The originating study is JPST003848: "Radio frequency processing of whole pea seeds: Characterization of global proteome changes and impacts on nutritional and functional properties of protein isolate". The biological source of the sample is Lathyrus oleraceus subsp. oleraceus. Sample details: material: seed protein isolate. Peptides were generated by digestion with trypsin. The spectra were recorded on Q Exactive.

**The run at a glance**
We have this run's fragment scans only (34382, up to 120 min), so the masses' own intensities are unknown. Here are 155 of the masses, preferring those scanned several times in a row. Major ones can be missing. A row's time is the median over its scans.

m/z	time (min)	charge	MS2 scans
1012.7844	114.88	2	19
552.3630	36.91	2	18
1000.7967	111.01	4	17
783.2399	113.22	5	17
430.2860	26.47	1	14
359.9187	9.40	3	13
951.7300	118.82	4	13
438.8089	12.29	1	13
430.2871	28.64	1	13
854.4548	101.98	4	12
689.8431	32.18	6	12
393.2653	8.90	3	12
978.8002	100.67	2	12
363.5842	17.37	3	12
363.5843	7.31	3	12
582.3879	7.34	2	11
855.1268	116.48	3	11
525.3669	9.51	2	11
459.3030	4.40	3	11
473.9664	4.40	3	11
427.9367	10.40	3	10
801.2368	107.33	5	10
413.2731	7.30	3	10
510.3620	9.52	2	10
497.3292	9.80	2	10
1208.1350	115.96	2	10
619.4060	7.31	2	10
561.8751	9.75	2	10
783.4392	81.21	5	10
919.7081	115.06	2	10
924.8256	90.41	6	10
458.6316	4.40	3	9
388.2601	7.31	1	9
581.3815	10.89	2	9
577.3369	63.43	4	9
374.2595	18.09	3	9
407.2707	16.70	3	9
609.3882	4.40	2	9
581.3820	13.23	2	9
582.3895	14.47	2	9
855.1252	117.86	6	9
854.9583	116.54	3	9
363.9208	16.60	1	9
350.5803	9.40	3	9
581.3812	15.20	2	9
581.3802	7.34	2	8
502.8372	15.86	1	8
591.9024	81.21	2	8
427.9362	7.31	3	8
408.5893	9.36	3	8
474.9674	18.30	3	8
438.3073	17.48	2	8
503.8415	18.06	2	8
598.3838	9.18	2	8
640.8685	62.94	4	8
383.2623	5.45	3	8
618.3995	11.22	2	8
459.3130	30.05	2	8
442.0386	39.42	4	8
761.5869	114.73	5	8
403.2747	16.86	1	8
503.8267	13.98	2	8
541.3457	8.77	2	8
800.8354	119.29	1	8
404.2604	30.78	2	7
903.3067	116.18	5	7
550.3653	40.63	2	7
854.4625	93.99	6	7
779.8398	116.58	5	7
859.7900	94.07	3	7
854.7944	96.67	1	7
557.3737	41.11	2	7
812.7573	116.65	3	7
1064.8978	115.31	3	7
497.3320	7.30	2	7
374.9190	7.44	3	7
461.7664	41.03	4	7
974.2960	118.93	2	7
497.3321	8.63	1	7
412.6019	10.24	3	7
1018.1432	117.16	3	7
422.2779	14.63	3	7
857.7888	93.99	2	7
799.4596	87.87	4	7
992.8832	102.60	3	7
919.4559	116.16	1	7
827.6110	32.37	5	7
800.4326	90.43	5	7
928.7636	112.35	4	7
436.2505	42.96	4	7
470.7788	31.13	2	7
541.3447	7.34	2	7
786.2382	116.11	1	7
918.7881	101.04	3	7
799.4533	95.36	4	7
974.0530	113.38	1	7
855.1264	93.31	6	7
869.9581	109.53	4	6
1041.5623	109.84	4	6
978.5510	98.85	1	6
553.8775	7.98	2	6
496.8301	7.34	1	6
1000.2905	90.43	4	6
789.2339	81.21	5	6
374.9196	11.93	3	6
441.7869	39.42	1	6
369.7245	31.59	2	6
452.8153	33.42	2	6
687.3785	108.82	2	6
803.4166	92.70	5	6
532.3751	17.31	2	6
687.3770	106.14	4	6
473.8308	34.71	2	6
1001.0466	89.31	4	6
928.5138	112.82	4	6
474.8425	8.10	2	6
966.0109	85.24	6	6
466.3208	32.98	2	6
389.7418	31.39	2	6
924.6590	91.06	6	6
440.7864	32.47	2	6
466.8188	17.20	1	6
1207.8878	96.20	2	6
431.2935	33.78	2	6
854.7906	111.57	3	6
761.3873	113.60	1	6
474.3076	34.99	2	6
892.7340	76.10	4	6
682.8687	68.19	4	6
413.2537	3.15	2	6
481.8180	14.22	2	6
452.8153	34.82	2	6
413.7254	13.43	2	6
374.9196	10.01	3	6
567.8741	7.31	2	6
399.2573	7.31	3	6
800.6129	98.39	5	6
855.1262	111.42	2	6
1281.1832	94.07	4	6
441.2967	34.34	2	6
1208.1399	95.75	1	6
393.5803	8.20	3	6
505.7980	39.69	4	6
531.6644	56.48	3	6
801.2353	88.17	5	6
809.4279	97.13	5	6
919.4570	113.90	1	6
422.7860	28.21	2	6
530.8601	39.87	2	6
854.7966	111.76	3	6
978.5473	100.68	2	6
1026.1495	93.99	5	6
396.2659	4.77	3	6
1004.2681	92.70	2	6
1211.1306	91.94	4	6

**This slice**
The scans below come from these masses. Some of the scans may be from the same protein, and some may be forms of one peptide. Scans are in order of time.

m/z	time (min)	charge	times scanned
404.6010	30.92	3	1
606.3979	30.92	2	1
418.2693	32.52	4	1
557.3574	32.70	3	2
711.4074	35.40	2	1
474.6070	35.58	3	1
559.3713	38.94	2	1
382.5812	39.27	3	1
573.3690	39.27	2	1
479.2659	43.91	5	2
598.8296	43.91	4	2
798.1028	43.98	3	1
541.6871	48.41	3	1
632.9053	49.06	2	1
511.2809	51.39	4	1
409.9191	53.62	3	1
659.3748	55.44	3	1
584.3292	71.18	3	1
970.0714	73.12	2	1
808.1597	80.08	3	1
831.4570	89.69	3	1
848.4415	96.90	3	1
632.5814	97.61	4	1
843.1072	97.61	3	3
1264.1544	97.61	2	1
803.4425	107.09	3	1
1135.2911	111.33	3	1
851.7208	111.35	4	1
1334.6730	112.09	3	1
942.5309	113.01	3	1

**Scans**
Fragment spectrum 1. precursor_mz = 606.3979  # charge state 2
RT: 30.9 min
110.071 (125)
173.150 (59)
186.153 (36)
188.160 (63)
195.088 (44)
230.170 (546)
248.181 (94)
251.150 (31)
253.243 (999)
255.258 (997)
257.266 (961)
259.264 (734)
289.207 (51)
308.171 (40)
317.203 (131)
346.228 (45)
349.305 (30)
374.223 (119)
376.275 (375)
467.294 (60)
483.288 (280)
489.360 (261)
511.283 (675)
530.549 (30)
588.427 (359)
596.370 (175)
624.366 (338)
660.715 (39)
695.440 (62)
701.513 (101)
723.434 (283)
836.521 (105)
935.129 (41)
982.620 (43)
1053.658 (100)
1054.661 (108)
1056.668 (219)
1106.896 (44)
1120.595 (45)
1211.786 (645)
Fragment annotation: 511.283 [b3+], 1211.786 [precursor+], 230.170 [tag ion], 376.275 [y1+], 588.427 [y3+], 624.366 [b4+], 723.434 [b5+], 483.288 [a3+], 489.360 [y2+], 596.370 [a4+], 317.203 [b1+], 110.071 [imm H], 374.223 [b2+], 836.521 [b6+], 701.513 [y4+], 695.440 [a5+], 289.207 [a1+], 346.228 [a2+], 308.171 [int. GHI]
Sequence: [+229.1629]-SGHIVIK[+229.1629] (99%)
From: a variant or close relative of Eukaryotic translation initiation factor 5A (KIW84_055598, A0A9D4WW44)

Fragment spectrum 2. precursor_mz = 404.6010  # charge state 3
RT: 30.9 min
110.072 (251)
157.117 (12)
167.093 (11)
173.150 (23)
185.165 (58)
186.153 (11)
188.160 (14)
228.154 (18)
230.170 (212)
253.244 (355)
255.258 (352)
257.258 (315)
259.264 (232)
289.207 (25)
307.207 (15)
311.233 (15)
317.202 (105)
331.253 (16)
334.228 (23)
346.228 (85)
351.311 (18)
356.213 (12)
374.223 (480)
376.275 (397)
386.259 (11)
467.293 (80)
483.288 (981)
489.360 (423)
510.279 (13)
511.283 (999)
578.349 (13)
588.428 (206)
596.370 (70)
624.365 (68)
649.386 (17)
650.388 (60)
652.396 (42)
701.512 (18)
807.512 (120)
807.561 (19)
The same neutral mass as scan 1, in a different charge state and at about the same time. Recurring here: that scan's b1+, b2+, b3+, b4+, y1+, y2+, y3+ and y4+.
Fragment annotation: 511.283 [b3+], 483.288 [a3+], 374.223 [b2+], 489.360 [y2+], 376.275 [y1+], 110.072 [imm H], 230.170 [tag ion], 588.428 [y3+], 317.202 [b1+], 346.228 [a2+], 596.370 [a4+], 624.365 [b4+], 289.207 [a1+], 701.512 [y4+], 356.213 [b2-H2O+]
Sequence: [+229.1629]-SGHIVIK[+229.1629] (99%)
From: a variant or close relative of Eukaryotic translation initiation factor 5A (KIW84_055598, A0A9D4WW44)

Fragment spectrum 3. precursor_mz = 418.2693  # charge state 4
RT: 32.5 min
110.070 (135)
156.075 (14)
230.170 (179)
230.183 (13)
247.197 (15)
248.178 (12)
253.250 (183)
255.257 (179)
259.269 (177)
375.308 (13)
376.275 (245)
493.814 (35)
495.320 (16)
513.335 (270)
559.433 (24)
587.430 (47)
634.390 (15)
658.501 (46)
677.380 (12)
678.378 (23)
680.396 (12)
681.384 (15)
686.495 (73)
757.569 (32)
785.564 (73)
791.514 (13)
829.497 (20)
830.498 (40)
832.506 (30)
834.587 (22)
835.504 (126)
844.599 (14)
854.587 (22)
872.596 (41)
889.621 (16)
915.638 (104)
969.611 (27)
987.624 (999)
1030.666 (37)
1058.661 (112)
Fragment annotation: 987.624 [b5+], 513.335 [y2+], 376.275 [y1+], 230.170 [tag ion], 110.070 [imm H], 1058.661 [b6+], 686.495 [b2+], 785.564 [b3+], 587.430 [b1+], 658.501 [a2+], 872.596 [b4+], 1030.666 [a6+], 757.569 [a3+], 969.611 [b5-H2O+], 559.433 [a1+], 854.587 [b4-H2O+], 495.320 [y2-H2O+], 844.599 [a4+]
Sequence: [+229.1629]-K[+229.1629]VVSDAVHK[+229.1629] (99%)
From: Low-temperature-induced 65 kDa protein (KIW84_012911, A0A9D5BIT4)

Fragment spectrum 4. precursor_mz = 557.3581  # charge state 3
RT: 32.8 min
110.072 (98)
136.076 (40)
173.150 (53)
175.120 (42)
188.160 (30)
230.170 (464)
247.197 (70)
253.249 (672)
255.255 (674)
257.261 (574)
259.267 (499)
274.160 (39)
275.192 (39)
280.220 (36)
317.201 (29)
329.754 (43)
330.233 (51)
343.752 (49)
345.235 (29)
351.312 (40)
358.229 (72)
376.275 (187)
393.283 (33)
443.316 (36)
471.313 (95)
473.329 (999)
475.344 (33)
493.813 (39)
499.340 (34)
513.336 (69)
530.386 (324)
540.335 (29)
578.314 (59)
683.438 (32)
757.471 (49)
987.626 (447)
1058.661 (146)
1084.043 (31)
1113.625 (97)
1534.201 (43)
The same neutral mass as scan 3, in a different charge state and at about the same time. The peaks in common include that scan's b5+, b6+, y1+ and y2+.
Fragment annotation: 230.170 [tag ion], 987.626 [b5+], 376.275 [y1+], 1058.661 [b6+], 110.072 [imm H], 513.336 [y2+], 343.752 [b2++], 393.283 [b3++], 683.438 [y4+]
Sequence: [+229.1629]-K[+229.1629]VVSDAVHK[+229.1629] (99%)
From: Low-temperature-induced 65 kDa protein (KIW84_012911, A0A9D5BIT4)

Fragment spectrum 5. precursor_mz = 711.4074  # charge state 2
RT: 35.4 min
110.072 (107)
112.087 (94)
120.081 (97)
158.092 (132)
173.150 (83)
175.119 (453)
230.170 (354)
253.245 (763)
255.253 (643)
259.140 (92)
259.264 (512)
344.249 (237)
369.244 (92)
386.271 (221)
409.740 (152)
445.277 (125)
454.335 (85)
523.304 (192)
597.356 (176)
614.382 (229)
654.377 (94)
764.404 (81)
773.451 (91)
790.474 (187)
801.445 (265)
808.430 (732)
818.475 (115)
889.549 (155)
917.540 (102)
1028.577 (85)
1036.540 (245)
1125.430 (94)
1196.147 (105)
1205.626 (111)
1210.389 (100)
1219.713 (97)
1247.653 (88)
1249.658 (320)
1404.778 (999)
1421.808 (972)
Fragment annotation: 1421.808 [precursor+], 808.430 [y7+], 175.119 [y1+], 230.170 [tag ion], 801.445 [b5-NH3+], 1036.540 [y9+], 614.382 [b3+], 386.271 [b1+], 523.304 [b7++], 790.474 [a5+], 597.356 [b3-NH3+], 889.549 [a6+], 409.740 [b5++], 158.092 [y1-NH3+], 818.475 [b5+], 917.540 [b6+], 120.081 [imm F], 112.087 [imm R-NH3], 654.377 [b4-NH3+], 259.140 [y2-NH3+], 1028.577 [b7-NH3+]
Sequence: [+229.1629]-RIDGFVQTTR (99%)
From: Thioredoxin-like protein cxxs1 (KIW84_015597, A0A9D5H0M8)

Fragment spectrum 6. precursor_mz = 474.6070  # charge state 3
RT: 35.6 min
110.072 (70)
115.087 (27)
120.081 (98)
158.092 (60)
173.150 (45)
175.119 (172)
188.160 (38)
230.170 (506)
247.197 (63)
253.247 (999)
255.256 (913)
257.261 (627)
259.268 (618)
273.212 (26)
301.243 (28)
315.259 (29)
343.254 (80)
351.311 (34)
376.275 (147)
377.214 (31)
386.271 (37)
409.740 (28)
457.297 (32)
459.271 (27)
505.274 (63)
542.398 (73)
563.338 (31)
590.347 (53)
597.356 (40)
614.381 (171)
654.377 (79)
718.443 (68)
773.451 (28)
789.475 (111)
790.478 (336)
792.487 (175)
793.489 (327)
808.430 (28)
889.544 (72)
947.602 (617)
The same neutral mass as scan 5, in a different charge state and at about the same time. Recurring here: scan 5's b1+, b3+, b5++, y1+ and y7+.
Fragment annotation: 230.170 [tag ion], 175.119 [y1+], 614.381 [b3+], 120.081 [imm F], 654.377 [b4-NH3+], 505.274 [y4+], 158.092 [y1-NH3+], 597.356 [b3-NH3+], 386.271 [b1+], 377.214 [y3+], 808.430 [y7+], 409.740 [b5++], 459.271 [b6++]
Sequence: [+229.1629]-RIDGFVQTTR (90%)
From: Thioredoxin-like protein cxxs1 (KIW84_015597, A0A9D5H0M8)

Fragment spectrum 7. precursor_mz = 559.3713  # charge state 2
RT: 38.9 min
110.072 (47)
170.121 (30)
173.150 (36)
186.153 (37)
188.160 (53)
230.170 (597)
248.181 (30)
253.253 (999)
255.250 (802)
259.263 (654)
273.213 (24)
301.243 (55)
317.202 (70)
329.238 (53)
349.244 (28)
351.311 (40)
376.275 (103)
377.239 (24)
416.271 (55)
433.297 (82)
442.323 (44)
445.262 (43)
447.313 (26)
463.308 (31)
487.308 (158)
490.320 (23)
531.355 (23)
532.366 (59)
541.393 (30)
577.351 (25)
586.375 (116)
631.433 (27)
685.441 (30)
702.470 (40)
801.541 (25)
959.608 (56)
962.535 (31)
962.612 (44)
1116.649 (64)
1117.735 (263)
Fragment annotation: 230.170 [tag ion], 1117.735 [precursor+], 487.308 [b3+], 586.375 [b4+], 376.275 [y1+], 433.297 [y2+], 317.202 [b1+], 532.366 [y3+], 416.271 [b2+], 702.470 [y5+], 685.441 [b5+], 631.433 [y4+], 801.541 [y6+]
Sequence: [+229.1629]-SVAVVGK[+229.1629] (99%)
From: High mobility group (KIW84_024325, A0A9D5BC79)

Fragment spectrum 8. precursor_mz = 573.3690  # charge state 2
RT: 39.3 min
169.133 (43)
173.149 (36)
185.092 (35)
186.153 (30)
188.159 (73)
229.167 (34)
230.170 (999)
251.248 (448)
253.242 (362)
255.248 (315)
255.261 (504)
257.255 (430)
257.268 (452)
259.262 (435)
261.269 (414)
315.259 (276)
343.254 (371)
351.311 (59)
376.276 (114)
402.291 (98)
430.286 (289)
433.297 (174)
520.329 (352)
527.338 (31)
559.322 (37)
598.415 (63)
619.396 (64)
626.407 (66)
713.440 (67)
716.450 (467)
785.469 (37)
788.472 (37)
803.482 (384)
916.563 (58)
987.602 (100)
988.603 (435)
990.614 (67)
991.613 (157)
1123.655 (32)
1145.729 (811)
Fragment annotation: 230.170 [tag ion], 1145.729 [precursor+], 716.450 [y5+], 803.482 [y6+], 343.254 [b1+], 520.329 [y3+], 430.286 [b2+], 315.259 [a1+], 433.297 [y2+], 376.276 [y1+], 402.291 [a2+], 713.440 [b5+], 626.407 [b4+], 619.396 [y4+], 598.415 [a4+], 785.469 [y6-H2O+], 527.338 [b3+]
Sequence: [+229.1629]-LSPVSGK[+229.1629] (99%)
From: Low-temperature-induced 65 kDa protein (KIW84_012911, A0A9D5BIT4)

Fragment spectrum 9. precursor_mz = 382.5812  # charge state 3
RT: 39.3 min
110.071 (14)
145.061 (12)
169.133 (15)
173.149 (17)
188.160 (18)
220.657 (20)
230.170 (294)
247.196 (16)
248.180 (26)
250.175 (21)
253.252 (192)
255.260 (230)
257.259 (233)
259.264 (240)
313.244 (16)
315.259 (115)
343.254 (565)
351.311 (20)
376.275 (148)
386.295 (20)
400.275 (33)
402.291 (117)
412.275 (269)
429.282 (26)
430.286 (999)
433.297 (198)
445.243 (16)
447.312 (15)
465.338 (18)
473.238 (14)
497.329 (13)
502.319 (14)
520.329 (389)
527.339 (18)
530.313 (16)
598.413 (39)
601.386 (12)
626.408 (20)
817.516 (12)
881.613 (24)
Same neutral mass as scan 8, at another charge and at about the same time. Recurring here: that scan's b1+, b2+, b3+, b4+, y1+, y2+ and y3+.
Fragment annotation: 430.286 [b2+], 343.254 [b1+], 520.329 [y3+], 230.170 [tag ion], 412.275 [b2-H2O+], 433.297 [y2+], 376.275 [y1+], 402.291 [a2+], 315.259 [a1+], 598.413 [a4+], 626.408 [b4+], 527.339 [b3+], 502.319 [y3-H2O+], 601.386 [y4-H2O+], 145.061 [int. SG]
Sequence: [+229.1629]-LSPVSGK[+229.1629] (99%)
From: Low-temperature-induced 65 kDa protein (KIW84_012911, A0A9D5BIT4)

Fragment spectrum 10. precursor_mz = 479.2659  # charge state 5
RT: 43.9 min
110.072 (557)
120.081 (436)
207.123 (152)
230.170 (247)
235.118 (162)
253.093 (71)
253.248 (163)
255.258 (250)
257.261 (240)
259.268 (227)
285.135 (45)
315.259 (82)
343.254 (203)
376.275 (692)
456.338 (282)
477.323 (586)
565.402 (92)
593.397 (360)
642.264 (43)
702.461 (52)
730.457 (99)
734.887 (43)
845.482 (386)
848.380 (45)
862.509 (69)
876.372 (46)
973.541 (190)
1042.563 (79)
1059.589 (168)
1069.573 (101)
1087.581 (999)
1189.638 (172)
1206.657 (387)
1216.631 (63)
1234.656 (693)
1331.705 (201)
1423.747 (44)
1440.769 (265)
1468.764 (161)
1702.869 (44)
Fragment annotation: 1087.581 [b7+], 1234.656 [b8+], 376.275 [y1+], 477.323 [y2+], 110.072 [imm H], 120.081 [imm F], 1206.657 [a8+], 845.482 [b5+], 593.397 [b3+], 456.338 [b2+], 1440.769 [a10+], 230.170 [tag ion], 343.254 [b1+], 1331.705 [b9+], 973.541 [b6+], 1059.589 [a7+], 235.118 [int. PH], 1468.764 [b10+], 207.123 [int. PH-CO], 1069.573 [b7-H2O+], 730.457 [b4+], 565.402 [a3+], 315.259 [a1+], 253.093 [int. HD], 1216.631 [b8-H2O+], 702.461 [a4+], 285.135 [int. HF], 1702.869 [b12+], 734.887 [b10++]
Sequence: [+229.1629]-IIHHDQNFPHFSNVTK[+229.1629] (99%)
From: Low-temperature-induced 65 kDa protein (KIW84_012911, A0A9D5BIT4)

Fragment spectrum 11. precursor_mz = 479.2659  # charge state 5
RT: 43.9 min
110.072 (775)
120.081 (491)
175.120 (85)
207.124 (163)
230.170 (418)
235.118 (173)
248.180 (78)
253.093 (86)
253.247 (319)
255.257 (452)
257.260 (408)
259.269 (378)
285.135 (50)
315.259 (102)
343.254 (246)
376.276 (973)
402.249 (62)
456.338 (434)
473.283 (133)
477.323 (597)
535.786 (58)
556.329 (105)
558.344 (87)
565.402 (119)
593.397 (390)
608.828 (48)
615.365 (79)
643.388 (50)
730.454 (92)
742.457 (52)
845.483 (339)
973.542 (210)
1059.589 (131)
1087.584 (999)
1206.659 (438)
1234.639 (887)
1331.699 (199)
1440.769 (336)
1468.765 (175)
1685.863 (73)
Same precursor as scan 10 and at about the same time. Shared peaks include scan 10's b4+, b5+, b6+, b7+, b9+, b10+, y1+ and y2+.
Fragment annotation: 1087.584 [b7+], 376.276 [y1+], 110.072 [imm H], 477.323 [y2+], 120.081 [imm F], 456.338 [b2+], 230.170 [tag ion], 593.397 [b3+], 845.483 [b5+], 1440.769 [a10+], 343.254 [b1+], 973.542 [b6+], 1331.699 [b9+], 1468.765 [b10+], 235.118 [int. PH], 207.124 [int. PH-CO], 1059.589 [a7+], 565.402 [a3+], 315.259 [a1+], 730.454 [b4+], 253.093 [int. HD], 535.786 [b7-NH3++], 285.135 [int. HF], 608.828 [b8-H2O++]
Sequence: [+229.1629]-IIHHDQNFPHFSNVTK[+229.1629] (99%)
From: Low-temperature-induced 65 kDa protein (KIW84_012911, A0A9D5BIT4)

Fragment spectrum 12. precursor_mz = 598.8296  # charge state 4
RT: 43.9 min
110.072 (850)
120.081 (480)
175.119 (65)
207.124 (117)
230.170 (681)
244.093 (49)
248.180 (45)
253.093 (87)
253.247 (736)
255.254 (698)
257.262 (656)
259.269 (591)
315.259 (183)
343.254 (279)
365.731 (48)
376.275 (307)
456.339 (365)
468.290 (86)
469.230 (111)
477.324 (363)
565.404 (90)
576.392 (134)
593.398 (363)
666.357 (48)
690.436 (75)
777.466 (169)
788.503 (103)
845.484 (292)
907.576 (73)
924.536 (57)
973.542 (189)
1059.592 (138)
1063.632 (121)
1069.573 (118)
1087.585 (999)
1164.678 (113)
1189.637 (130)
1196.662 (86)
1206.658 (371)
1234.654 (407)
Same neutral mass as scan 10, in a different charge state and at about the same time. Shared peaks include scan 10's b2+, b3+, b5+, b6+, b7+, b8+, y1+ and y2+.
Fragment annotation: 1087.585 [b7+], 110.072 [imm H], 230.170 [tag ion], 120.081 [imm F], 1234.654 [b8+], 1206.658 [a8+], 456.339 [b2+], 477.324 [y2+], 593.398 [b3+], 376.275 [y1+], 845.484 [b5+], 343.254 [b1+], 973.542 [b6+], 315.259 [a1+], 777.466 [y5+], 1059.592 [a7+], 576.392 [y3+], 1069.573 [b7-H2O+], 565.404 [a3+], 253.093 [int. HD], 690.436 [y4+], 924.536 [y6+], 244.093 [int. DQ], 666.357 [b9++], 365.731 [b4++]
Sequence: [+229.1629]-IIHHDQNFPHFSNVTK[+229.1629] (99%)
From: Low-temperature-induced 65 kDa protein (KIW84_012911, A0A9D5BIT4)

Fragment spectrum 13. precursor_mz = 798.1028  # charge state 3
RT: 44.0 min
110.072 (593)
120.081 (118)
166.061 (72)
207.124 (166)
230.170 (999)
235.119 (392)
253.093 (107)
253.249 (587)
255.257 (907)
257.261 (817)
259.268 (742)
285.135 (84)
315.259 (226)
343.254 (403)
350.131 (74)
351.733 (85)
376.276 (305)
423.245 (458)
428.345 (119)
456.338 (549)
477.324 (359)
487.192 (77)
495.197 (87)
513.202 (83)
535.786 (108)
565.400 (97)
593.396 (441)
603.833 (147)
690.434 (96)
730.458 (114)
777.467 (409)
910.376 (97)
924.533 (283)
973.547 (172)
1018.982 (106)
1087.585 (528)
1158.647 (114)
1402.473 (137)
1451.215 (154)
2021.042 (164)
The same neutral mass as scan 12, at another charge and at about the same time. Shared peaks include scan 12's b3+, b6+, b7+, y1+, y2+, y4+, y5+ and y6+.
Fragment annotation: 230.170 [tag ion], 110.072 [imm H], 456.338 [b2+], 1087.585 [b7+], 423.245 [b5++], 593.396 [b3+], 777.467 [y5+], 343.254 [b1+], 235.119 [int. PH], 477.324 [y2+], 376.276 [y1+], 924.533 [y6+], 315.259 [a1+], 973.547 [b6+], 207.124 [int. PH-CO], 428.345 [a2+], 120.081 [imm F], 730.458 [b4+], 1158.647 [y8+], 535.786 [b7-NH3++], 253.093 [int. HD], 565.400 [a3+], 690.434 [y4+], 495.197 [int. HDQN], 285.135 [int. HF]
Sequence: [+229.1629]-IIHHDQNFPHFSNVTK[+229.1629] (99%)
From: Low-temperature-induced 65 kDa protein (KIW84_012911, A0A9D5BIT4)

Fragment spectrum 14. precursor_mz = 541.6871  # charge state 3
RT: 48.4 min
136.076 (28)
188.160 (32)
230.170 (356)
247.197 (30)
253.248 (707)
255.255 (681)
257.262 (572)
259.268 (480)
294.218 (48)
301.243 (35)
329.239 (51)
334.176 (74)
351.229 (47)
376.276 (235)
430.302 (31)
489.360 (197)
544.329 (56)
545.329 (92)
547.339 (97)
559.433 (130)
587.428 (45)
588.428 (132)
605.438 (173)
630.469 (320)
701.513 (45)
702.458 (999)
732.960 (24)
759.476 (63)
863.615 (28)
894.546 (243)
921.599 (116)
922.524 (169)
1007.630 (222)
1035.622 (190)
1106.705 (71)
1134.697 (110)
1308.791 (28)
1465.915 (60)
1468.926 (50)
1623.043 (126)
Fragment annotation: 702.458 [b2+], 230.170 [tag ion], 376.276 [y1+], 1007.630 [a5+], 489.360 [y2+], 1035.622 [b5+], 588.428 [y3+], 559.433 [a1+], 1623.043 [precursor+], 921.599 [y6+], 1134.697 [b6+], 334.176 [int. GYI], 1106.705 [a6+], 759.476 [b3+], 294.218 [b1++], 587.428 [b1+], 701.513 [y4+], 136.076 [imm Y]
Sequence: [+229.1629]-K[+229.1629]N[+0.9840]GYIVIK[+229.1629] (99%)
From: Eukaryotic translation initiation factor 5A (KIW84_055598, A0A9D4WW44)

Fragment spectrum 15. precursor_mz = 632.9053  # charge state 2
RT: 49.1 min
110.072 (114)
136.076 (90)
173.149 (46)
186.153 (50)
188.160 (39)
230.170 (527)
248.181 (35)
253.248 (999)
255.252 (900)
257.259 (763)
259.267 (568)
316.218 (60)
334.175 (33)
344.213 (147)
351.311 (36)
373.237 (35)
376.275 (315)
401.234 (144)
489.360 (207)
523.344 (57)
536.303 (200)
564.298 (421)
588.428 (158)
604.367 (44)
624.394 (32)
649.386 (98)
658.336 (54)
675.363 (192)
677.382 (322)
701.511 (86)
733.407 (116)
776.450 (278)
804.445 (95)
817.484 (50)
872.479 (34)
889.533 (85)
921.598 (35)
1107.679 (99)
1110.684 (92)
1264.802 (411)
Compared with scan 14, this peptide measures about 358.24 Da lighter. Recurring here: scan 14's y1+, y2+, y3+, y4+ and y6+. Shifted by that mass: that scan's b2+ to 344.213 (b1+ here), b3+ to 401.234 (b2+ here), b5+ to 677.382 (b4+ here), b6+ to 776.450 (b5+ here).
Fragment annotation: 230.170 [tag ion], 564.298 [b3+], 1264.802 [precursor+], 677.382 [b4+], 376.275 [y1+], 776.450 [b5+], 489.360 [y2+], 536.303 [a3+], 588.428 [y3+], 344.213 [b1+], 401.234 [b2+], 649.386 [a4+], 136.076 [imm Y], 701.511 [y4+], 889.533 [b6+], 316.218 [a1+], 373.237 [a2+], 921.598 [y6+], 334.175 [int. GYI], 624.394 [precursor-NH3++]
Sequence: [+229.1629]-NGYIVIK[+229.1629] (99%)
From: Eukaryotic translation initiation factor 5A (KIW84_055598, A0A9D4WW44)

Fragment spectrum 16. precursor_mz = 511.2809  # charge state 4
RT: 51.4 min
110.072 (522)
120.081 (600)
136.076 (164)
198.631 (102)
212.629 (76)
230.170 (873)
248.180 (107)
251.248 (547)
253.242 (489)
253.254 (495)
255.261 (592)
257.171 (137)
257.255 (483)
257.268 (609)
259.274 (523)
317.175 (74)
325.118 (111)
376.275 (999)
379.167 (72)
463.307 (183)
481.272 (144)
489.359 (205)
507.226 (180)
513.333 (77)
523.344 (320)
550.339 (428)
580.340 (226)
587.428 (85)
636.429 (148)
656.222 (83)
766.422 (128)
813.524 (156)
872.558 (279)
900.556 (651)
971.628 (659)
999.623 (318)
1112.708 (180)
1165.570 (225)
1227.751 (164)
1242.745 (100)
Fragment annotation: 376.275 [y1+], 230.170 [tag ion], 120.081 [imm F], 110.072 [imm H], 580.340 [b4+], 1165.570 [b8+], 489.359 [y2+], 481.272 [b3+], 766.422 [b5+], 212.629 [b2++]
Sequence: [+229.1629]-GHGVWHFDQM[+15.9949]LLK[+229.1629] (99%)
From: Ferritin (KIW84_021040, A0A9D4YB96)

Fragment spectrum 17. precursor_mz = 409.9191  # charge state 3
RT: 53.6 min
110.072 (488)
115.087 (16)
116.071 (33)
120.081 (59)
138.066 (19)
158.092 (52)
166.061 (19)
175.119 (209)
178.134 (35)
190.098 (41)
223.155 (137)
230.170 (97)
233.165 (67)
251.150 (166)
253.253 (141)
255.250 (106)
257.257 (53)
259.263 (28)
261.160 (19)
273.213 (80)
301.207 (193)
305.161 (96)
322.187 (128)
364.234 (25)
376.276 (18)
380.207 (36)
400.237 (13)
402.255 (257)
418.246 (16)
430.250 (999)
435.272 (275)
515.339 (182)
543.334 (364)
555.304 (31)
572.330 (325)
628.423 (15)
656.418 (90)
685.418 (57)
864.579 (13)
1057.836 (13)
Fragment annotation: 430.250 [b2+], 110.072 [imm H], 543.334 [b3+], 572.330 [y4+], 435.272 [y3+], 402.255 [a2+], 175.119 [y1+], 301.207 [b1+], 515.339 [a3+], 251.150 [int. IH], 223.155 [int. IH-CO], 322.187 [y2+], 230.170 [tag ion], 305.161 [y2-NH3+], 656.418 [b4+], 273.213 [a1+], 233.165 [int. LF-CO], 120.081 [imm F], 685.418 [y5+], 158.092 [y1-NH3+], 555.304 [y4-NH3+], 364.234 [int. IIH], 261.160 [int. LF], 418.246 [y3-NH3+], 628.423 [a4+]
Sequence: [+229.1629]-AEIIHLFR (99%)
From: Dolichyl-diphosphooligosaccharide--protein glycosyltransferase subunit 2 (KIW84_061480, A0A9D5A592)

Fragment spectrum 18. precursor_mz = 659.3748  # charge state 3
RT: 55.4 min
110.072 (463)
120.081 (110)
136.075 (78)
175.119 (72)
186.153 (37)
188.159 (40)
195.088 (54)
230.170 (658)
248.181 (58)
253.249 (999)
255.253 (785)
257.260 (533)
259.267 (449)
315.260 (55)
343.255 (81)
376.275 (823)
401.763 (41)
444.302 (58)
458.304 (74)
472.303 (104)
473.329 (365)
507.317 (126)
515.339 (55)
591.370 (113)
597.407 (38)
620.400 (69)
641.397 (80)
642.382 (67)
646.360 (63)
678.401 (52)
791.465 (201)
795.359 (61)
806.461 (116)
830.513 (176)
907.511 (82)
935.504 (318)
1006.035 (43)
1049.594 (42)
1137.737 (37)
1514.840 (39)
Fragment annotation: 376.275 [y1+], 230.170 [tag ion], 110.072 [imm H], 935.504 [b6+], 791.465 [y5+], 507.317 [y2+], 806.461 [b5+], 591.370 [b3+], 120.081 [imm F], 907.511 [a6+], 343.255 [b1+], 620.400 [y3+], 444.302 [b2+], 315.260 [a1+], 678.401 [b4+]
Sequence: [+229.1629]-LTFSQELHGNIMK[+229.1629] (99%)
From: AP-4 complex subunit mu (KIW84_050510, A0A9D4WLE5)

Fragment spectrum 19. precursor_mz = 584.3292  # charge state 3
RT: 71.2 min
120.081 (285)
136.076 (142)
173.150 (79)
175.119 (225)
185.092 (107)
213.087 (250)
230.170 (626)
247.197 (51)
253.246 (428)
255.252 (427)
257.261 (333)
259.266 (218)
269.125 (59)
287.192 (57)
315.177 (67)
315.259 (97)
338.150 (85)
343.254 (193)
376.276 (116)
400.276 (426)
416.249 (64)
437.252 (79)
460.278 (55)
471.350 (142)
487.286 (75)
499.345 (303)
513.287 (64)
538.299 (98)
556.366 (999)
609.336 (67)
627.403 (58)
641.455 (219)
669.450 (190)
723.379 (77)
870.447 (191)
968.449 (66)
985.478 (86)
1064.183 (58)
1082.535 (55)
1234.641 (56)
Fragment annotation: 556.366 [b4+], 230.170 [tag ion], 400.276 [b2+], 499.345 [b3+], 120.081 [imm F], 213.087 [int. PD], 175.119 [y1+], 641.455 [a5+], 343.254 [b1+], 870.447 [y7+], 669.450 [b5+], 136.076 [imm Y], 471.350 [a3+], 185.092 [int. PD-CO], 538.299 [y4+], 315.259 [a1+], 985.478 [y8+], 437.252 [y3+], 723.379 [y6+], 609.336 [y5+], 968.449 [y8-NH3+], 1082.535 [y9+]
Sequence: [+229.1629]-LGVGIPDFNATYVR (99%)
From: HR-like lesion-inducer (KIW84_063726, A0A9D5A837)

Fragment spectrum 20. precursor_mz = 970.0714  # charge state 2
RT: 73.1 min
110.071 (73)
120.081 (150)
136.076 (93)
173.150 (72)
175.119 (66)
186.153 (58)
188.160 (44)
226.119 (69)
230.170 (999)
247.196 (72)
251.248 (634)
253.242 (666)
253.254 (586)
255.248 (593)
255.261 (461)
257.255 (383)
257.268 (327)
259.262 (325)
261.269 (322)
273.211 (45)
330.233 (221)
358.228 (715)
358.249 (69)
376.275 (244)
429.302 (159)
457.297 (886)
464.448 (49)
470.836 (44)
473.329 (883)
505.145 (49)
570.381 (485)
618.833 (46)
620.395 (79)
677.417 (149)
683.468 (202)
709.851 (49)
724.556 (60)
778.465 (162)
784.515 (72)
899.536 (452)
Fragment annotation: 230.170 [tag ion], 457.297 [b2+], 473.329 [y2+], 358.228 [b1+], 570.381 [b3+], 899.536 [b6+], 376.275 [y1+], 330.233 [a1+], 683.468 [b4+], 778.465 [y5+], 429.302 [a2+], 120.081 [imm F], 677.417 [y4+], 136.076 [imm Y], 620.395 [y3+], 784.515 [b5+]
Sequence: [+229.1629]-QVILTDYVTGFPK[+229.1629] (99%)
From: Enoyl reductase (ER) domain-containing protein (KIW84_046223, A0A9D4XLD4)

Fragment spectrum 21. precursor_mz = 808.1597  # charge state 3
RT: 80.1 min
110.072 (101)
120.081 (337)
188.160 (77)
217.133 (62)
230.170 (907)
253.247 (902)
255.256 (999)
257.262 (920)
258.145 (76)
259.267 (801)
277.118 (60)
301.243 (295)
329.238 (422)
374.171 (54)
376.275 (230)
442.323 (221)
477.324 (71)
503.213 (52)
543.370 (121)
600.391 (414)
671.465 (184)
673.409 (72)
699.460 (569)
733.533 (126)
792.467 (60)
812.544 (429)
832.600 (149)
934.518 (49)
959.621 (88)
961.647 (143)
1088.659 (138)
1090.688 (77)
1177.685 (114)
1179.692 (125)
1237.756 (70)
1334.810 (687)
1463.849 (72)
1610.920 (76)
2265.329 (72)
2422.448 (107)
Fragment annotation: 230.170 [tag ion], 1334.810 [y7+], 699.460 [b5+], 812.544 [b6+], 329.238 [b1+], 600.391 [b4+], 120.081 [imm F], 301.243 [a1+], 376.275 [y1+], 442.323 [b2+], 671.465 [a5+], 832.600 [y3+], 961.647 [y4+], 1088.659 [b8+], 733.533 [y2+], 543.370 [b3+], 2422.448 [precursor+], 959.621 [b7+], 1090.688 [y5+], 1610.920 [y9+], 258.145 [int. TGV], 1463.849 [y8+], 1237.756 [y6+], 277.118 [int. FE], 374.171 [int. FEP], 503.213 [int. EPFE]
Sequence: [+229.1629]-VLTGVLFEPFEEVK[+229.1629]K[+229.1629] (99%)
From: Ferritin (KIW84_021040, A0A9D4YB96)

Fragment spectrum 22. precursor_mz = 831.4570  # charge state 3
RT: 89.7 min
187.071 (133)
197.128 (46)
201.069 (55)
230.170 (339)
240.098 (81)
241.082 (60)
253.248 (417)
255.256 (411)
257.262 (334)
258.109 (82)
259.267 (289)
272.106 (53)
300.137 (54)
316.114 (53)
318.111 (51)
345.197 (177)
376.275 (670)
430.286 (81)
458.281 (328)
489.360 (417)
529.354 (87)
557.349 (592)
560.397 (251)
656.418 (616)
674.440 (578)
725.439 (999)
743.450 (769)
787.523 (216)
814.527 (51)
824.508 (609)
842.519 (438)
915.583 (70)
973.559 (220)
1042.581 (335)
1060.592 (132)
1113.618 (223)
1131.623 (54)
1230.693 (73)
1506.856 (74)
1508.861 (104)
Fragment annotation: 725.439 [b5-H2O+], 743.450 [b5+], 376.275 [y1+], 656.418 [b4+], 824.508 [b6-H2O+], 557.349 [b3+], 674.440 [y4+], 842.519 [b6+], 489.360 [y2+], 230.170 [tag ion], 1042.581 [b8-H2O+], 458.281 [b2+], 560.397 [y3+], 1113.618 [b9-H2O+], 973.559 [b7+], 787.523 [y5+], 345.197 [b1+], 187.071 [int. GE], 1060.592 [b8+], 529.354 [a3+], 258.109 [int. EQ], 240.098 [int. EQ-H2O], 430.286 [a2+], 1230.693 [y9+], 915.583 [y6+], 1131.623 [b9+], 316.114 [int. GEE], 318.111 [int. MGE], 814.527 [a6+]
Sequence: [+229.1629]-DLVVSVMSAMGEEQINALK[+229.1629] (99%)
From: Eukaryotic translation initiation factor 5A (KIW84_055598, A0A9D4WW44)

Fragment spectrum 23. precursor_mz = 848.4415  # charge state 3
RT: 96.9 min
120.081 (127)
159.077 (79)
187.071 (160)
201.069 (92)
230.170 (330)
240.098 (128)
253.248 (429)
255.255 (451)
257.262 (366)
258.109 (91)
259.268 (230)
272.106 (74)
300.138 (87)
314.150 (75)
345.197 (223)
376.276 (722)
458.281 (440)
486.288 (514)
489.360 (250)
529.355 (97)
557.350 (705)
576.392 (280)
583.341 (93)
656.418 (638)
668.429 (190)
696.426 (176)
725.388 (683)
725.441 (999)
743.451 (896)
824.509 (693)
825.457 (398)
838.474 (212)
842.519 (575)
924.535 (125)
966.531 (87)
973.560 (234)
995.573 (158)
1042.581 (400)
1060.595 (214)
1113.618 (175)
Fragment annotation: 725.441 [b5-H2O+], 743.451 [b5+], 376.276 [y1+], 557.350 [b3+], 824.509 [b6-H2O+], 725.388 [y4+], 656.418 [b4+], 842.519 [b6+], 458.281 [b2+], 1042.581 [b8-H2O+], 230.170 [tag ion], 576.392 [y3+], 489.360 [y2+], 973.560 [b7+], 345.197 [b1+], 1060.595 [b8+], 838.474 [y5+], 1113.618 [b9-H2O+], 187.071 [int. GE], 240.098 [int. EQ-H2O], 529.355 [a3+], 258.109 [int. EQ], 966.531 [y6+], 159.077 [int. SA]
Sequence: [+229.1629]-DLVVSVMSAMGEEQIC[+45.9877]SLK[+229.1629] (90%)
From: a variant or close relative of Eukaryotic translation initiation factor 5A (KIW84_055598, A0A9D4WW44)

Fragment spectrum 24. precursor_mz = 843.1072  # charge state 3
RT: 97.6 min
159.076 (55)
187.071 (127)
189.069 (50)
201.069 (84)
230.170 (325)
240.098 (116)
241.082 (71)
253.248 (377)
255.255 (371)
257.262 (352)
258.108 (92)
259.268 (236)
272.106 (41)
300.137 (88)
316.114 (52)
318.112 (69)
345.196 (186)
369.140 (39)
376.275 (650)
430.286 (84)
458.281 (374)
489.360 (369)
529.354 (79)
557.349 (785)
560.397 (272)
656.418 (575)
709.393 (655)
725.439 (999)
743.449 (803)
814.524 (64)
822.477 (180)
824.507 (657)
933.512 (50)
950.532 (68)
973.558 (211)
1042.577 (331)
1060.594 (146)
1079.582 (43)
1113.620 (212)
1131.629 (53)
Fragment annotation: 725.439 [b5-H2O+], 743.449 [b5+], 557.349 [b3+], 824.507 [b6-H2O+], 709.393 [y4+], 376.275 [y1+], 656.418 [b4+], 458.281 [b2+], 489.360 [y2+], 1042.577 [b8-H2O+], 230.170 [tag ion], 560.397 [y3+], 1113.620 [b9-H2O+], 973.558 [b7+], 345.196 [b1+], 822.477 [y5+], 1060.594 [b8+], 187.071 [int. GE], 240.098 [int. EQ-H2O], 258.108 [int. EQ], 430.286 [a2+], 529.354 [a3+], 318.112 [int. MGE], 950.532 [y6+], 159.076 [int. SA], 1131.629 [b9+], 316.114 [int. GEE], 933.512 [y6-NH3+], 189.069 [int. MG], 1079.582 [y7+]
Sequence: [+229.1629]-DLVVSVMSAMGEEQIC[+45.9877]ALK[+229.1629] (90%)
From: a variant or close relative of Eukaryotic translation initiation factor 5A (KIW84_055598, A0A9D4WW44)

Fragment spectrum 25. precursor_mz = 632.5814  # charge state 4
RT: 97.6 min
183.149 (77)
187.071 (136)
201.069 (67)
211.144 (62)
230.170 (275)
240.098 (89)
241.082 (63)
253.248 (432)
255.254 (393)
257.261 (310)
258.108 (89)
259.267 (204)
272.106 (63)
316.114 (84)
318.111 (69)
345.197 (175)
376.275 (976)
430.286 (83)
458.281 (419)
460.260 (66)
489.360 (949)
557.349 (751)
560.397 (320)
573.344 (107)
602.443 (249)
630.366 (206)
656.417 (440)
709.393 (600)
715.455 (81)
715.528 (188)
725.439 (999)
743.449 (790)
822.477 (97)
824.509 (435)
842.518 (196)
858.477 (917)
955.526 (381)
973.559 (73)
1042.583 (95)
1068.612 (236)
Same neutral mass as scan 24, at another charge and at about the same time. Shared peaks include that scan's b4+, b5+, b7+, y1+, y2+, y3+, y4+ and y5+.
Fragment annotation: 725.439 [b5-H2O+], 376.275 [y1+], 489.360 [y2+], 743.449 [b5+], 557.349 [b3+], 709.393 [y4+], 656.417 [b4+], 824.509 [b6-H2O+], 458.281 [b2+], 560.397 [y3+], 230.170 [tag ion], 842.518 [b6+], 345.197 [b1+], 187.071 [int. GE], 822.477 [y5+], 1042.583 [b8-H2O+], 240.098 [int. EQ-H2O], 258.108 [int. EQ], 316.114 [int. GEE], 430.286 [a2+], 715.455 [a5+], 973.559 [b7+], 318.111 [int. MGE]
Sequence: [+229.1629]-DLVVSVMSAMGEEQIC[+45.9877]ALK[+229.1629] (90%)
From: a variant or close relative of Eukaryotic translation initiation factor 5A (KIW84_055598, A0A9D4WW44)

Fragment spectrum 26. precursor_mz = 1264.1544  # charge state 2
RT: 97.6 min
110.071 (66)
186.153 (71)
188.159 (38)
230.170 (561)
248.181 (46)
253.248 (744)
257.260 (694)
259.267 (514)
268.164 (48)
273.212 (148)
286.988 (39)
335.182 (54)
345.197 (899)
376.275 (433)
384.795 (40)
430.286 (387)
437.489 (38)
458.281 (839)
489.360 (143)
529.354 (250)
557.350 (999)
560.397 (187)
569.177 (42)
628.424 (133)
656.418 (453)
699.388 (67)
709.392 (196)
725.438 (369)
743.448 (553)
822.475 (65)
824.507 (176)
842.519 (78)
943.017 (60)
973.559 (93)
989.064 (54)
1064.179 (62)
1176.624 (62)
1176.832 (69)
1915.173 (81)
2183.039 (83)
The same neutral mass as scan 25, in a different charge state and at about the same time. Shared peaks include that scan's b5+, b6+, b7+, y1+, y2+, y3+, y4+ and y5+.
Fragment annotation: 557.350 [b3+], 345.197 [b1+], 458.281 [b2+], 230.170 [tag ion], 743.448 [b5+], 656.418 [b4+], 376.275 [y1+], 430.286 [a2+], 725.438 [b5-H2O+], 529.354 [a3+], 709.392 [y4+], 560.397 [y3+], 824.507 [b6-H2O+], 489.360 [y2+], 628.424 [a4+], 973.559 [b7+], 842.519 [b6+], 822.475 [y5+]
Sequence: [+229.1629]-DLVVSVMSAMGEEQIC[+45.9877]ALK[+229.1629] (90%)
From: a variant or close relative of Eukaryotic translation initiation factor 5A (KIW84_055598, A0A9D4WW44)

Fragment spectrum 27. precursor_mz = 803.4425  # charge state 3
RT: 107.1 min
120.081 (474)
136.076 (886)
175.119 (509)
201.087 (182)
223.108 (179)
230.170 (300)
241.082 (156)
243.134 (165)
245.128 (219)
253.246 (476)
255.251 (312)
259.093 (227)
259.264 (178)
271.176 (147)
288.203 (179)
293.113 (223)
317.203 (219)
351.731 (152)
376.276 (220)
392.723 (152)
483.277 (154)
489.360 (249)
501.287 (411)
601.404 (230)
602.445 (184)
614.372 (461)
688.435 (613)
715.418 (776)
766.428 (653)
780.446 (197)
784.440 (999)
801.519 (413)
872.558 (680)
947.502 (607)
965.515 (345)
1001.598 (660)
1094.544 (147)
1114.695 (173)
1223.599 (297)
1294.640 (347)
Fragment annotation: 784.440 [b6-H2O+], 136.076 [imm Y], 715.418 [b5+], 872.558 [y8+], 1001.598 [y9+], 688.435 [y6+], 947.502 [b7-H2O+], 175.119 [y1+], 614.372 [b4+], 801.519 [y7+], 501.287 [b3+], 1294.640 [b10+], 965.515 [b7+], 230.170 [tag ion], 1223.599 [b9+], 601.404 [y5+], 259.093 [int. EE], 293.113 [int. YE], 317.203 [b1+], 201.087 [int. EA], 288.203 [y2+], 243.134 [int. LE], 241.082 [int. EE-H2O], 483.277 [b3-H2O+], 271.176 [y2-NH3+]
Sequence: [+229.1629]-SPSLTSYEEALEALSSLIIR (99%)
From: Folylpolyglutamate synthase (KIW84_021246, A0A9D4YCZ1)

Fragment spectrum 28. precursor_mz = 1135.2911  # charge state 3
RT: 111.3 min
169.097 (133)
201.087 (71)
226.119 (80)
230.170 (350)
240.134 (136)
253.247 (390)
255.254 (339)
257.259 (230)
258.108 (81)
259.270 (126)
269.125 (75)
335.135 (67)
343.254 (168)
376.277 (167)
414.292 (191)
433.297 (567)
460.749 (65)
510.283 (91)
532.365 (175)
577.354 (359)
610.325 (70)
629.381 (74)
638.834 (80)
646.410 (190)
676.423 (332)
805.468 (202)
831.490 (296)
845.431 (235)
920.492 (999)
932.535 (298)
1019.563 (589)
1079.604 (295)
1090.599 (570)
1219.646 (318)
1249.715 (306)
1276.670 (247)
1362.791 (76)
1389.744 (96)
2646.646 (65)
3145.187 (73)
Fragment annotation: 920.492 [b6+], 1019.563 [b7+], 1090.599 [b8+], 433.297 [y2+], 577.354 [b3+], 230.170 [tag ion], 676.423 [b4+], 1219.646 [b9+], 1249.715 [y10+], 932.535 [y7+], 831.490 [y6+], 1079.604 [y8+], 1276.670 [b10+], 805.468 [b5+], 414.292 [b2+], 646.410 [y4+], 532.365 [y3+], 343.254 [b1+], 376.277 [y1+], 240.134 [int. PAA], 169.097 [int. PA], 1389.744 [b11+], 258.108 [int. AEG], 226.119 [int. GPA], 1362.791 [y11+], 269.125 [int. NGP], 629.381 [y4-NH3+], 201.087 [int. AE]
Sequence: [+229.1629]-IAYVEDVAEGLENGPAALIGLFTGQNVGK[+229.1629] (99%)
From: Enoyl reductase (ER) domain-containing protein (KIW84_046223, A0A9D4XLD4)

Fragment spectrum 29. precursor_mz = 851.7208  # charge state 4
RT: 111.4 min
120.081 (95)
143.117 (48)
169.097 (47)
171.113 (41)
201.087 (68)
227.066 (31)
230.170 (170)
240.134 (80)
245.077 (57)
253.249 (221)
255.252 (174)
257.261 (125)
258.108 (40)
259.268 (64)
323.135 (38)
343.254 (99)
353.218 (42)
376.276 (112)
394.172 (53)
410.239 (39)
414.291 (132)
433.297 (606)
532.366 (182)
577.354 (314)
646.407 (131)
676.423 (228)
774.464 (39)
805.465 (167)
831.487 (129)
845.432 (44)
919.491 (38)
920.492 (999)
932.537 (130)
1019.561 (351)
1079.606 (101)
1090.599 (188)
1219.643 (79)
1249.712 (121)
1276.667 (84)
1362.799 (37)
Same neutral mass as scan 28, at another charge and at about the same time. Shared peaks include that scan's y2+, y3+, y4+, y6+, y7+, y8+, y10+ and y11+.
Fragment annotation: 920.492 [b6+], 433.297 [y2+], 1019.561 [b7+], 577.354 [b3+], 676.423 [b4+], 1090.599 [b8+], 532.366 [y3+], 230.170 [tag ion], 805.465 [b5+], 414.291 [b2+], 646.407 [y4+], 932.537 [y7+], 831.487 [y6+], 1249.712 [y10+], 376.276 [y1+], 1079.606 [y8+], 343.254 [b1+], 120.081 [imm F], 1276.667 [b10+], 240.134 [int. PAA], 1219.643 [b9+], 201.087 [int. AE], 245.077 [int. ED], 143.117 [int. VA-CO], 169.097 [int. PA], 353.218 [int. PAAL], 171.113 [int. VA], 258.108 [int. AEG], 774.464 [y5+], 1362.799 [y11+], 227.066 [int. ED-H2O]
Sequence: [+229.1629]-IAYVEDVAEGLENGPAALIGLFTGQNVGK[+229.1629] (99%)
From: Enoyl reductase (ER) domain-containing protein (KIW84_046223, A0A9D4XLD4)

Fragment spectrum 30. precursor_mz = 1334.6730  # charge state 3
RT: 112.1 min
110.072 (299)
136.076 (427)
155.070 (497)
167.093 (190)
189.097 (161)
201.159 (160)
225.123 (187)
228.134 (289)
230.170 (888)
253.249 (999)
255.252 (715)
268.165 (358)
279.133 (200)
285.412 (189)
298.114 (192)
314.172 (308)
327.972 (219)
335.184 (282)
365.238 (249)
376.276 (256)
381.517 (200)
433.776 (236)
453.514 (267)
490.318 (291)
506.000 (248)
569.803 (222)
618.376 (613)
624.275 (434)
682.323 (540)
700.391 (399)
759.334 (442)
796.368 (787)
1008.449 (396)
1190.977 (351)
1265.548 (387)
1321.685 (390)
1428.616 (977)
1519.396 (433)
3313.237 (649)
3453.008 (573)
Fragment annotation: 1428.616 [b11-H2O+], 230.170 [tag ion], 796.368 [b5+], 618.376 [y3+], 682.323 [b4+], 136.076 [imm Y], 1008.449 [b7+], 1265.548 [b10-H2O+], 314.172 [int. ALE], 490.318 [y2+], 228.134 [int. LGG], 376.276 [y1+], 365.238 [a1+]
Sequence: [+229.1629]-YSSDNPDSSTYAAGLALEALGGVISLASSEIDQNK[+229.1629] (60%); alternatively other (40%)
From: Dolichyl-diphosphooligosaccharide--protein glycosyltransferase subunit 2 (KIW84_061480, A0A9D5A592), if the peptide is right

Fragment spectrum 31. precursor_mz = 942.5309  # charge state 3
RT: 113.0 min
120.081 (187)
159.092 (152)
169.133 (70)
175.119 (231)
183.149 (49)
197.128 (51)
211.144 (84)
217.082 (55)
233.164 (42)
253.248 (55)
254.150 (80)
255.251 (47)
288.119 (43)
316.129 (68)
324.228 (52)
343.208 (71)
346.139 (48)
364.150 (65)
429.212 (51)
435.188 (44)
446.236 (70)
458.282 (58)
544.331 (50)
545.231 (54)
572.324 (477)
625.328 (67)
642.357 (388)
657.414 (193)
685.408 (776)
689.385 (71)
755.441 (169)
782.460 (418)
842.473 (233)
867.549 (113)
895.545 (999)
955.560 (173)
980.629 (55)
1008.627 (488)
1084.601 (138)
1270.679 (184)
Fragment annotation: 895.545 [b6+], 685.408 [b4+], 1008.627 [b7+], 572.324 [b3+], 782.460 [b5+], 642.357 [y6+], 842.473 [y8+], 175.119 [y1+], 657.414 [a4+], 120.081 [imm F], 1270.679 [y11+], 955.560 [y9+], 755.441 [y7+], 159.092 [imm W], 1084.601 [y10+], 867.549 [a6+], 211.144 [int. LP], 254.150 [int. PVG], 169.133 [int. PV-CO], 446.236 [y4+], 316.129 [int. WE], 625.328 [y6-NH3+], 364.150 [int. FTD], 458.282 [b2+], 217.082 [int. TD], 980.629 [a7+], 324.228 [int. LPL], 197.128 [int. PV], 429.212 [y4-NH3+], 544.331 [a3+], 183.149 [int. LP-CO], 346.139 [int. FTD-H2O], 435.188 [int. FTDA], 288.119 [int. TDA]
Sequence: [+229.1629]-DLNLPLIFTDALWELSLPVGVDR (99%)
From: Alpha/beta hydrolase fold-3 domain-containing protein (KIW84_065485, A0A9D4WGW5)

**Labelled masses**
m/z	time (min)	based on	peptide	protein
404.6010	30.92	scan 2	[+229.1629]-SGHIVIK[+229.1629]	a variant or close relative of Eukaryotic translation initiation factor 5A (A0A9D4WW44)
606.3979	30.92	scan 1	[+229.1629]-SGHIVIK[+229.1629]	a variant or close relative of Eukaryotic translation initiation factor 5A (A0A9D4WW44)
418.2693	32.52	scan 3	[+229.1629]-K[+229.1629]VVSDAVHK[+229.1629]	Low-temperature-induced 65 kDa protein (A0A9D5BIT4)
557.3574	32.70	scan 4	[+229.1629]-K[+229.1629]VVSDAVHK[+229.1629]	Low-temperature-induced 65 kDa protein (A0A9D5BIT4)
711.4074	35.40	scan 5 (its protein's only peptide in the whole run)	[+229.1629]-RIDGFVQTTR	Thioredoxin-like protein cxxs1 (A0A9D5H0M8) (rests on one peptide)
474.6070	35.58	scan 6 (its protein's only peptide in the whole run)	[+229.1629]-RIDGFVQTTR	Thioredoxin-like protein cxxs1 (A0A9D5H0M8) (rests on one peptide)
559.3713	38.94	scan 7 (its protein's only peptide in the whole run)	[+229.1629]-SVAVVGK[+229.1629]	High mobility group (A0A9D5BC79) (rests on one peptide)
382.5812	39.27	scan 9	[+229.1629]-LSPVSGK[+229.1629]	Low-temperature-induced 65 kDa protein (A0A9D5BIT4)
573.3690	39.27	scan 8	[+229.1629]-LSPVSGK[+229.1629]	Low-temperature-induced 65 kDa protein (A0A9D5BIT4)
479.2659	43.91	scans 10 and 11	[+229.1629]-IIHHDQNFPHFSNVTK[+229.1629]	Low-temperature-induced 65 kDa protein (A0A9D5BIT4)
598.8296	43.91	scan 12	[+229.1629]-IIHHDQNFPHFSNVTK[+229.1629]	Low-temperature-induced 65 kDa protein (A0A9D5BIT4)
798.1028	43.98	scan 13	[+229.1629]-IIHHDQNFPHFSNVTK[+229.1629]	Low-temperature-induced 65 kDa protein (A0A9D5BIT4)
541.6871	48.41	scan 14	[+229.1629]-K[+229.1629]N[+0.9840]GYIVIK[+229.1629]	Eukaryotic translation initiation factor 5A (A0A9D4WW44)
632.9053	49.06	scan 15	[+229.1629]-NGYIVIK[+229.1629]	Eukaryotic translation initiation factor 5A (A0A9D4WW44)
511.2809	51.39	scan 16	[+229.1629]-GHGVWHFDQM[+15.9949]LLK[+229.1629]	Ferritin (A0A9D4YB96)
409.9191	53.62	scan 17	[+229.1629]-AEIIHLFR	Dolichyl-diphosphooligosaccharide--protein glycosyltransferase subunit 2 (A0A9D5A592)
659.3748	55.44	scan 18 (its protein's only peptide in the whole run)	[+229.1629]-LTFSQELHGNIMK[+229.1629]	AP-4 complex subunit mu (A0A9D4WLE5) (rests on one peptide)
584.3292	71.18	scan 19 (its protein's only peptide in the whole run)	[+229.1629]-LGVGIPDFNATYVR	HR-like lesion-inducer (A0A9D5A837) (rests on one peptide)
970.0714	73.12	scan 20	[+229.1629]-QVILTDYVTGFPK[+229.1629]	Enoyl reductase (ER) domain-containing protein (A0A9D4XLD4)
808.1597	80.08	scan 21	[+229.1629]-VLTGVLFEPFEEVK[+229.1629]K[+229.1629]	Ferritin (A0A9D4YB96)
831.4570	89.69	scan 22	[+229.1629]-DLVVSVMSAMGEEQINALK[+229.1629]	Eukaryotic translation initiation factor 5A (A0A9D4WW44)
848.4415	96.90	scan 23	[+229.1629]-DLVVSVMSAMGEEQIC[+45.9877]SLK[+229.1629]	a variant or close relative of Eukaryotic translation initiation factor 5A (A0A9D4WW44)
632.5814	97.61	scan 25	[+229.1629]-DLVVSVMSAMGEEQIC[+45.9877]ALK[+229.1629]	a variant or close relative of Eukaryotic translation initiation factor 5A (A0A9D4WW44)
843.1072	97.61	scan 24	[+229.1629]-DLVVSVMSAMGEEQIC[+45.9877]ALK[+229.1629]	a variant or close relative of Eukaryotic translation initiation factor 5A (A0A9D4WW44)
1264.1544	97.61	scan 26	[+229.1629]-DLVVSVMSAMGEEQIC[+45.9877]ALK[+229.1629]	a variant or close relative of Eukaryotic translation initiation factor 5A (A0A9D4WW44)
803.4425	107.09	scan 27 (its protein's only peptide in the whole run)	[+229.1629]-SPSLTSYEEALEALSSLIIR	Folylpolyglutamate synthase (A0A9D4YCZ1) (rests on one peptide)
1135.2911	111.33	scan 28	[+229.1629]-IAYVEDVAEGLENGPAALIGLFTGQNVGK[+229.1629]	Enoyl reductase (ER) domain-containing protein (A0A9D4XLD4)
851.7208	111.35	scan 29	[+229.1629]-IAYVEDVAEGLENGPAALIGLFTGQNVGK[+229.1629]	Enoyl reductase (ER) domain-containing protein (A0A9D4XLD4)
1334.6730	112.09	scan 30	[+229.1629]-YSSDNPDSSTYAAGLALEALGGVISLASSEIDQNK[+229.1629] (uncertain)	Dolichyl-diphosphooligosaccharide--protein glycosyltransferase subunit 2 (A0A9D5A592), if the peptide is right
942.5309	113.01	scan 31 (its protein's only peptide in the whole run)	[+229.1629]-DLNLPLIFTDALWELSLPVGVDR	Alpha/beta hydrolase fold-3 domain-containing protein (A0A9D4WGW5) (rests on one peptide)

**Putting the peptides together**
- Scans 1, 2, 14, 15, 22, 23, 24, 25 and 26: 6 peptides of Eukaryotic translation initiation factor 5A (KIW84_055598, A0A9D4WW44) or of its close relatives.
- Scans 3, 4, 8, 9, 10, 11, 12 and 13: 3 peptides of Low-temperature-induced 65 kDa protein (KIW84_012911, A0A9D5BIT4). These scans cover residues 268-283, 878-884 and 951-959 of its 1036 residues.
- Scans 16 and 21: 2 peptides of Ferritin (KIW84_021040, A0A9D4YB96). These scans cover residues 86-100 and 271-283 of its 289 residues.
- Scans 20, 28 and 29: 2 peptides of Enoyl reductase (ER) domain-containing protein (KIW84_046223, A0A9D4XLD4). These scans cover residues 9-21 and 308-336 of its 344 residues.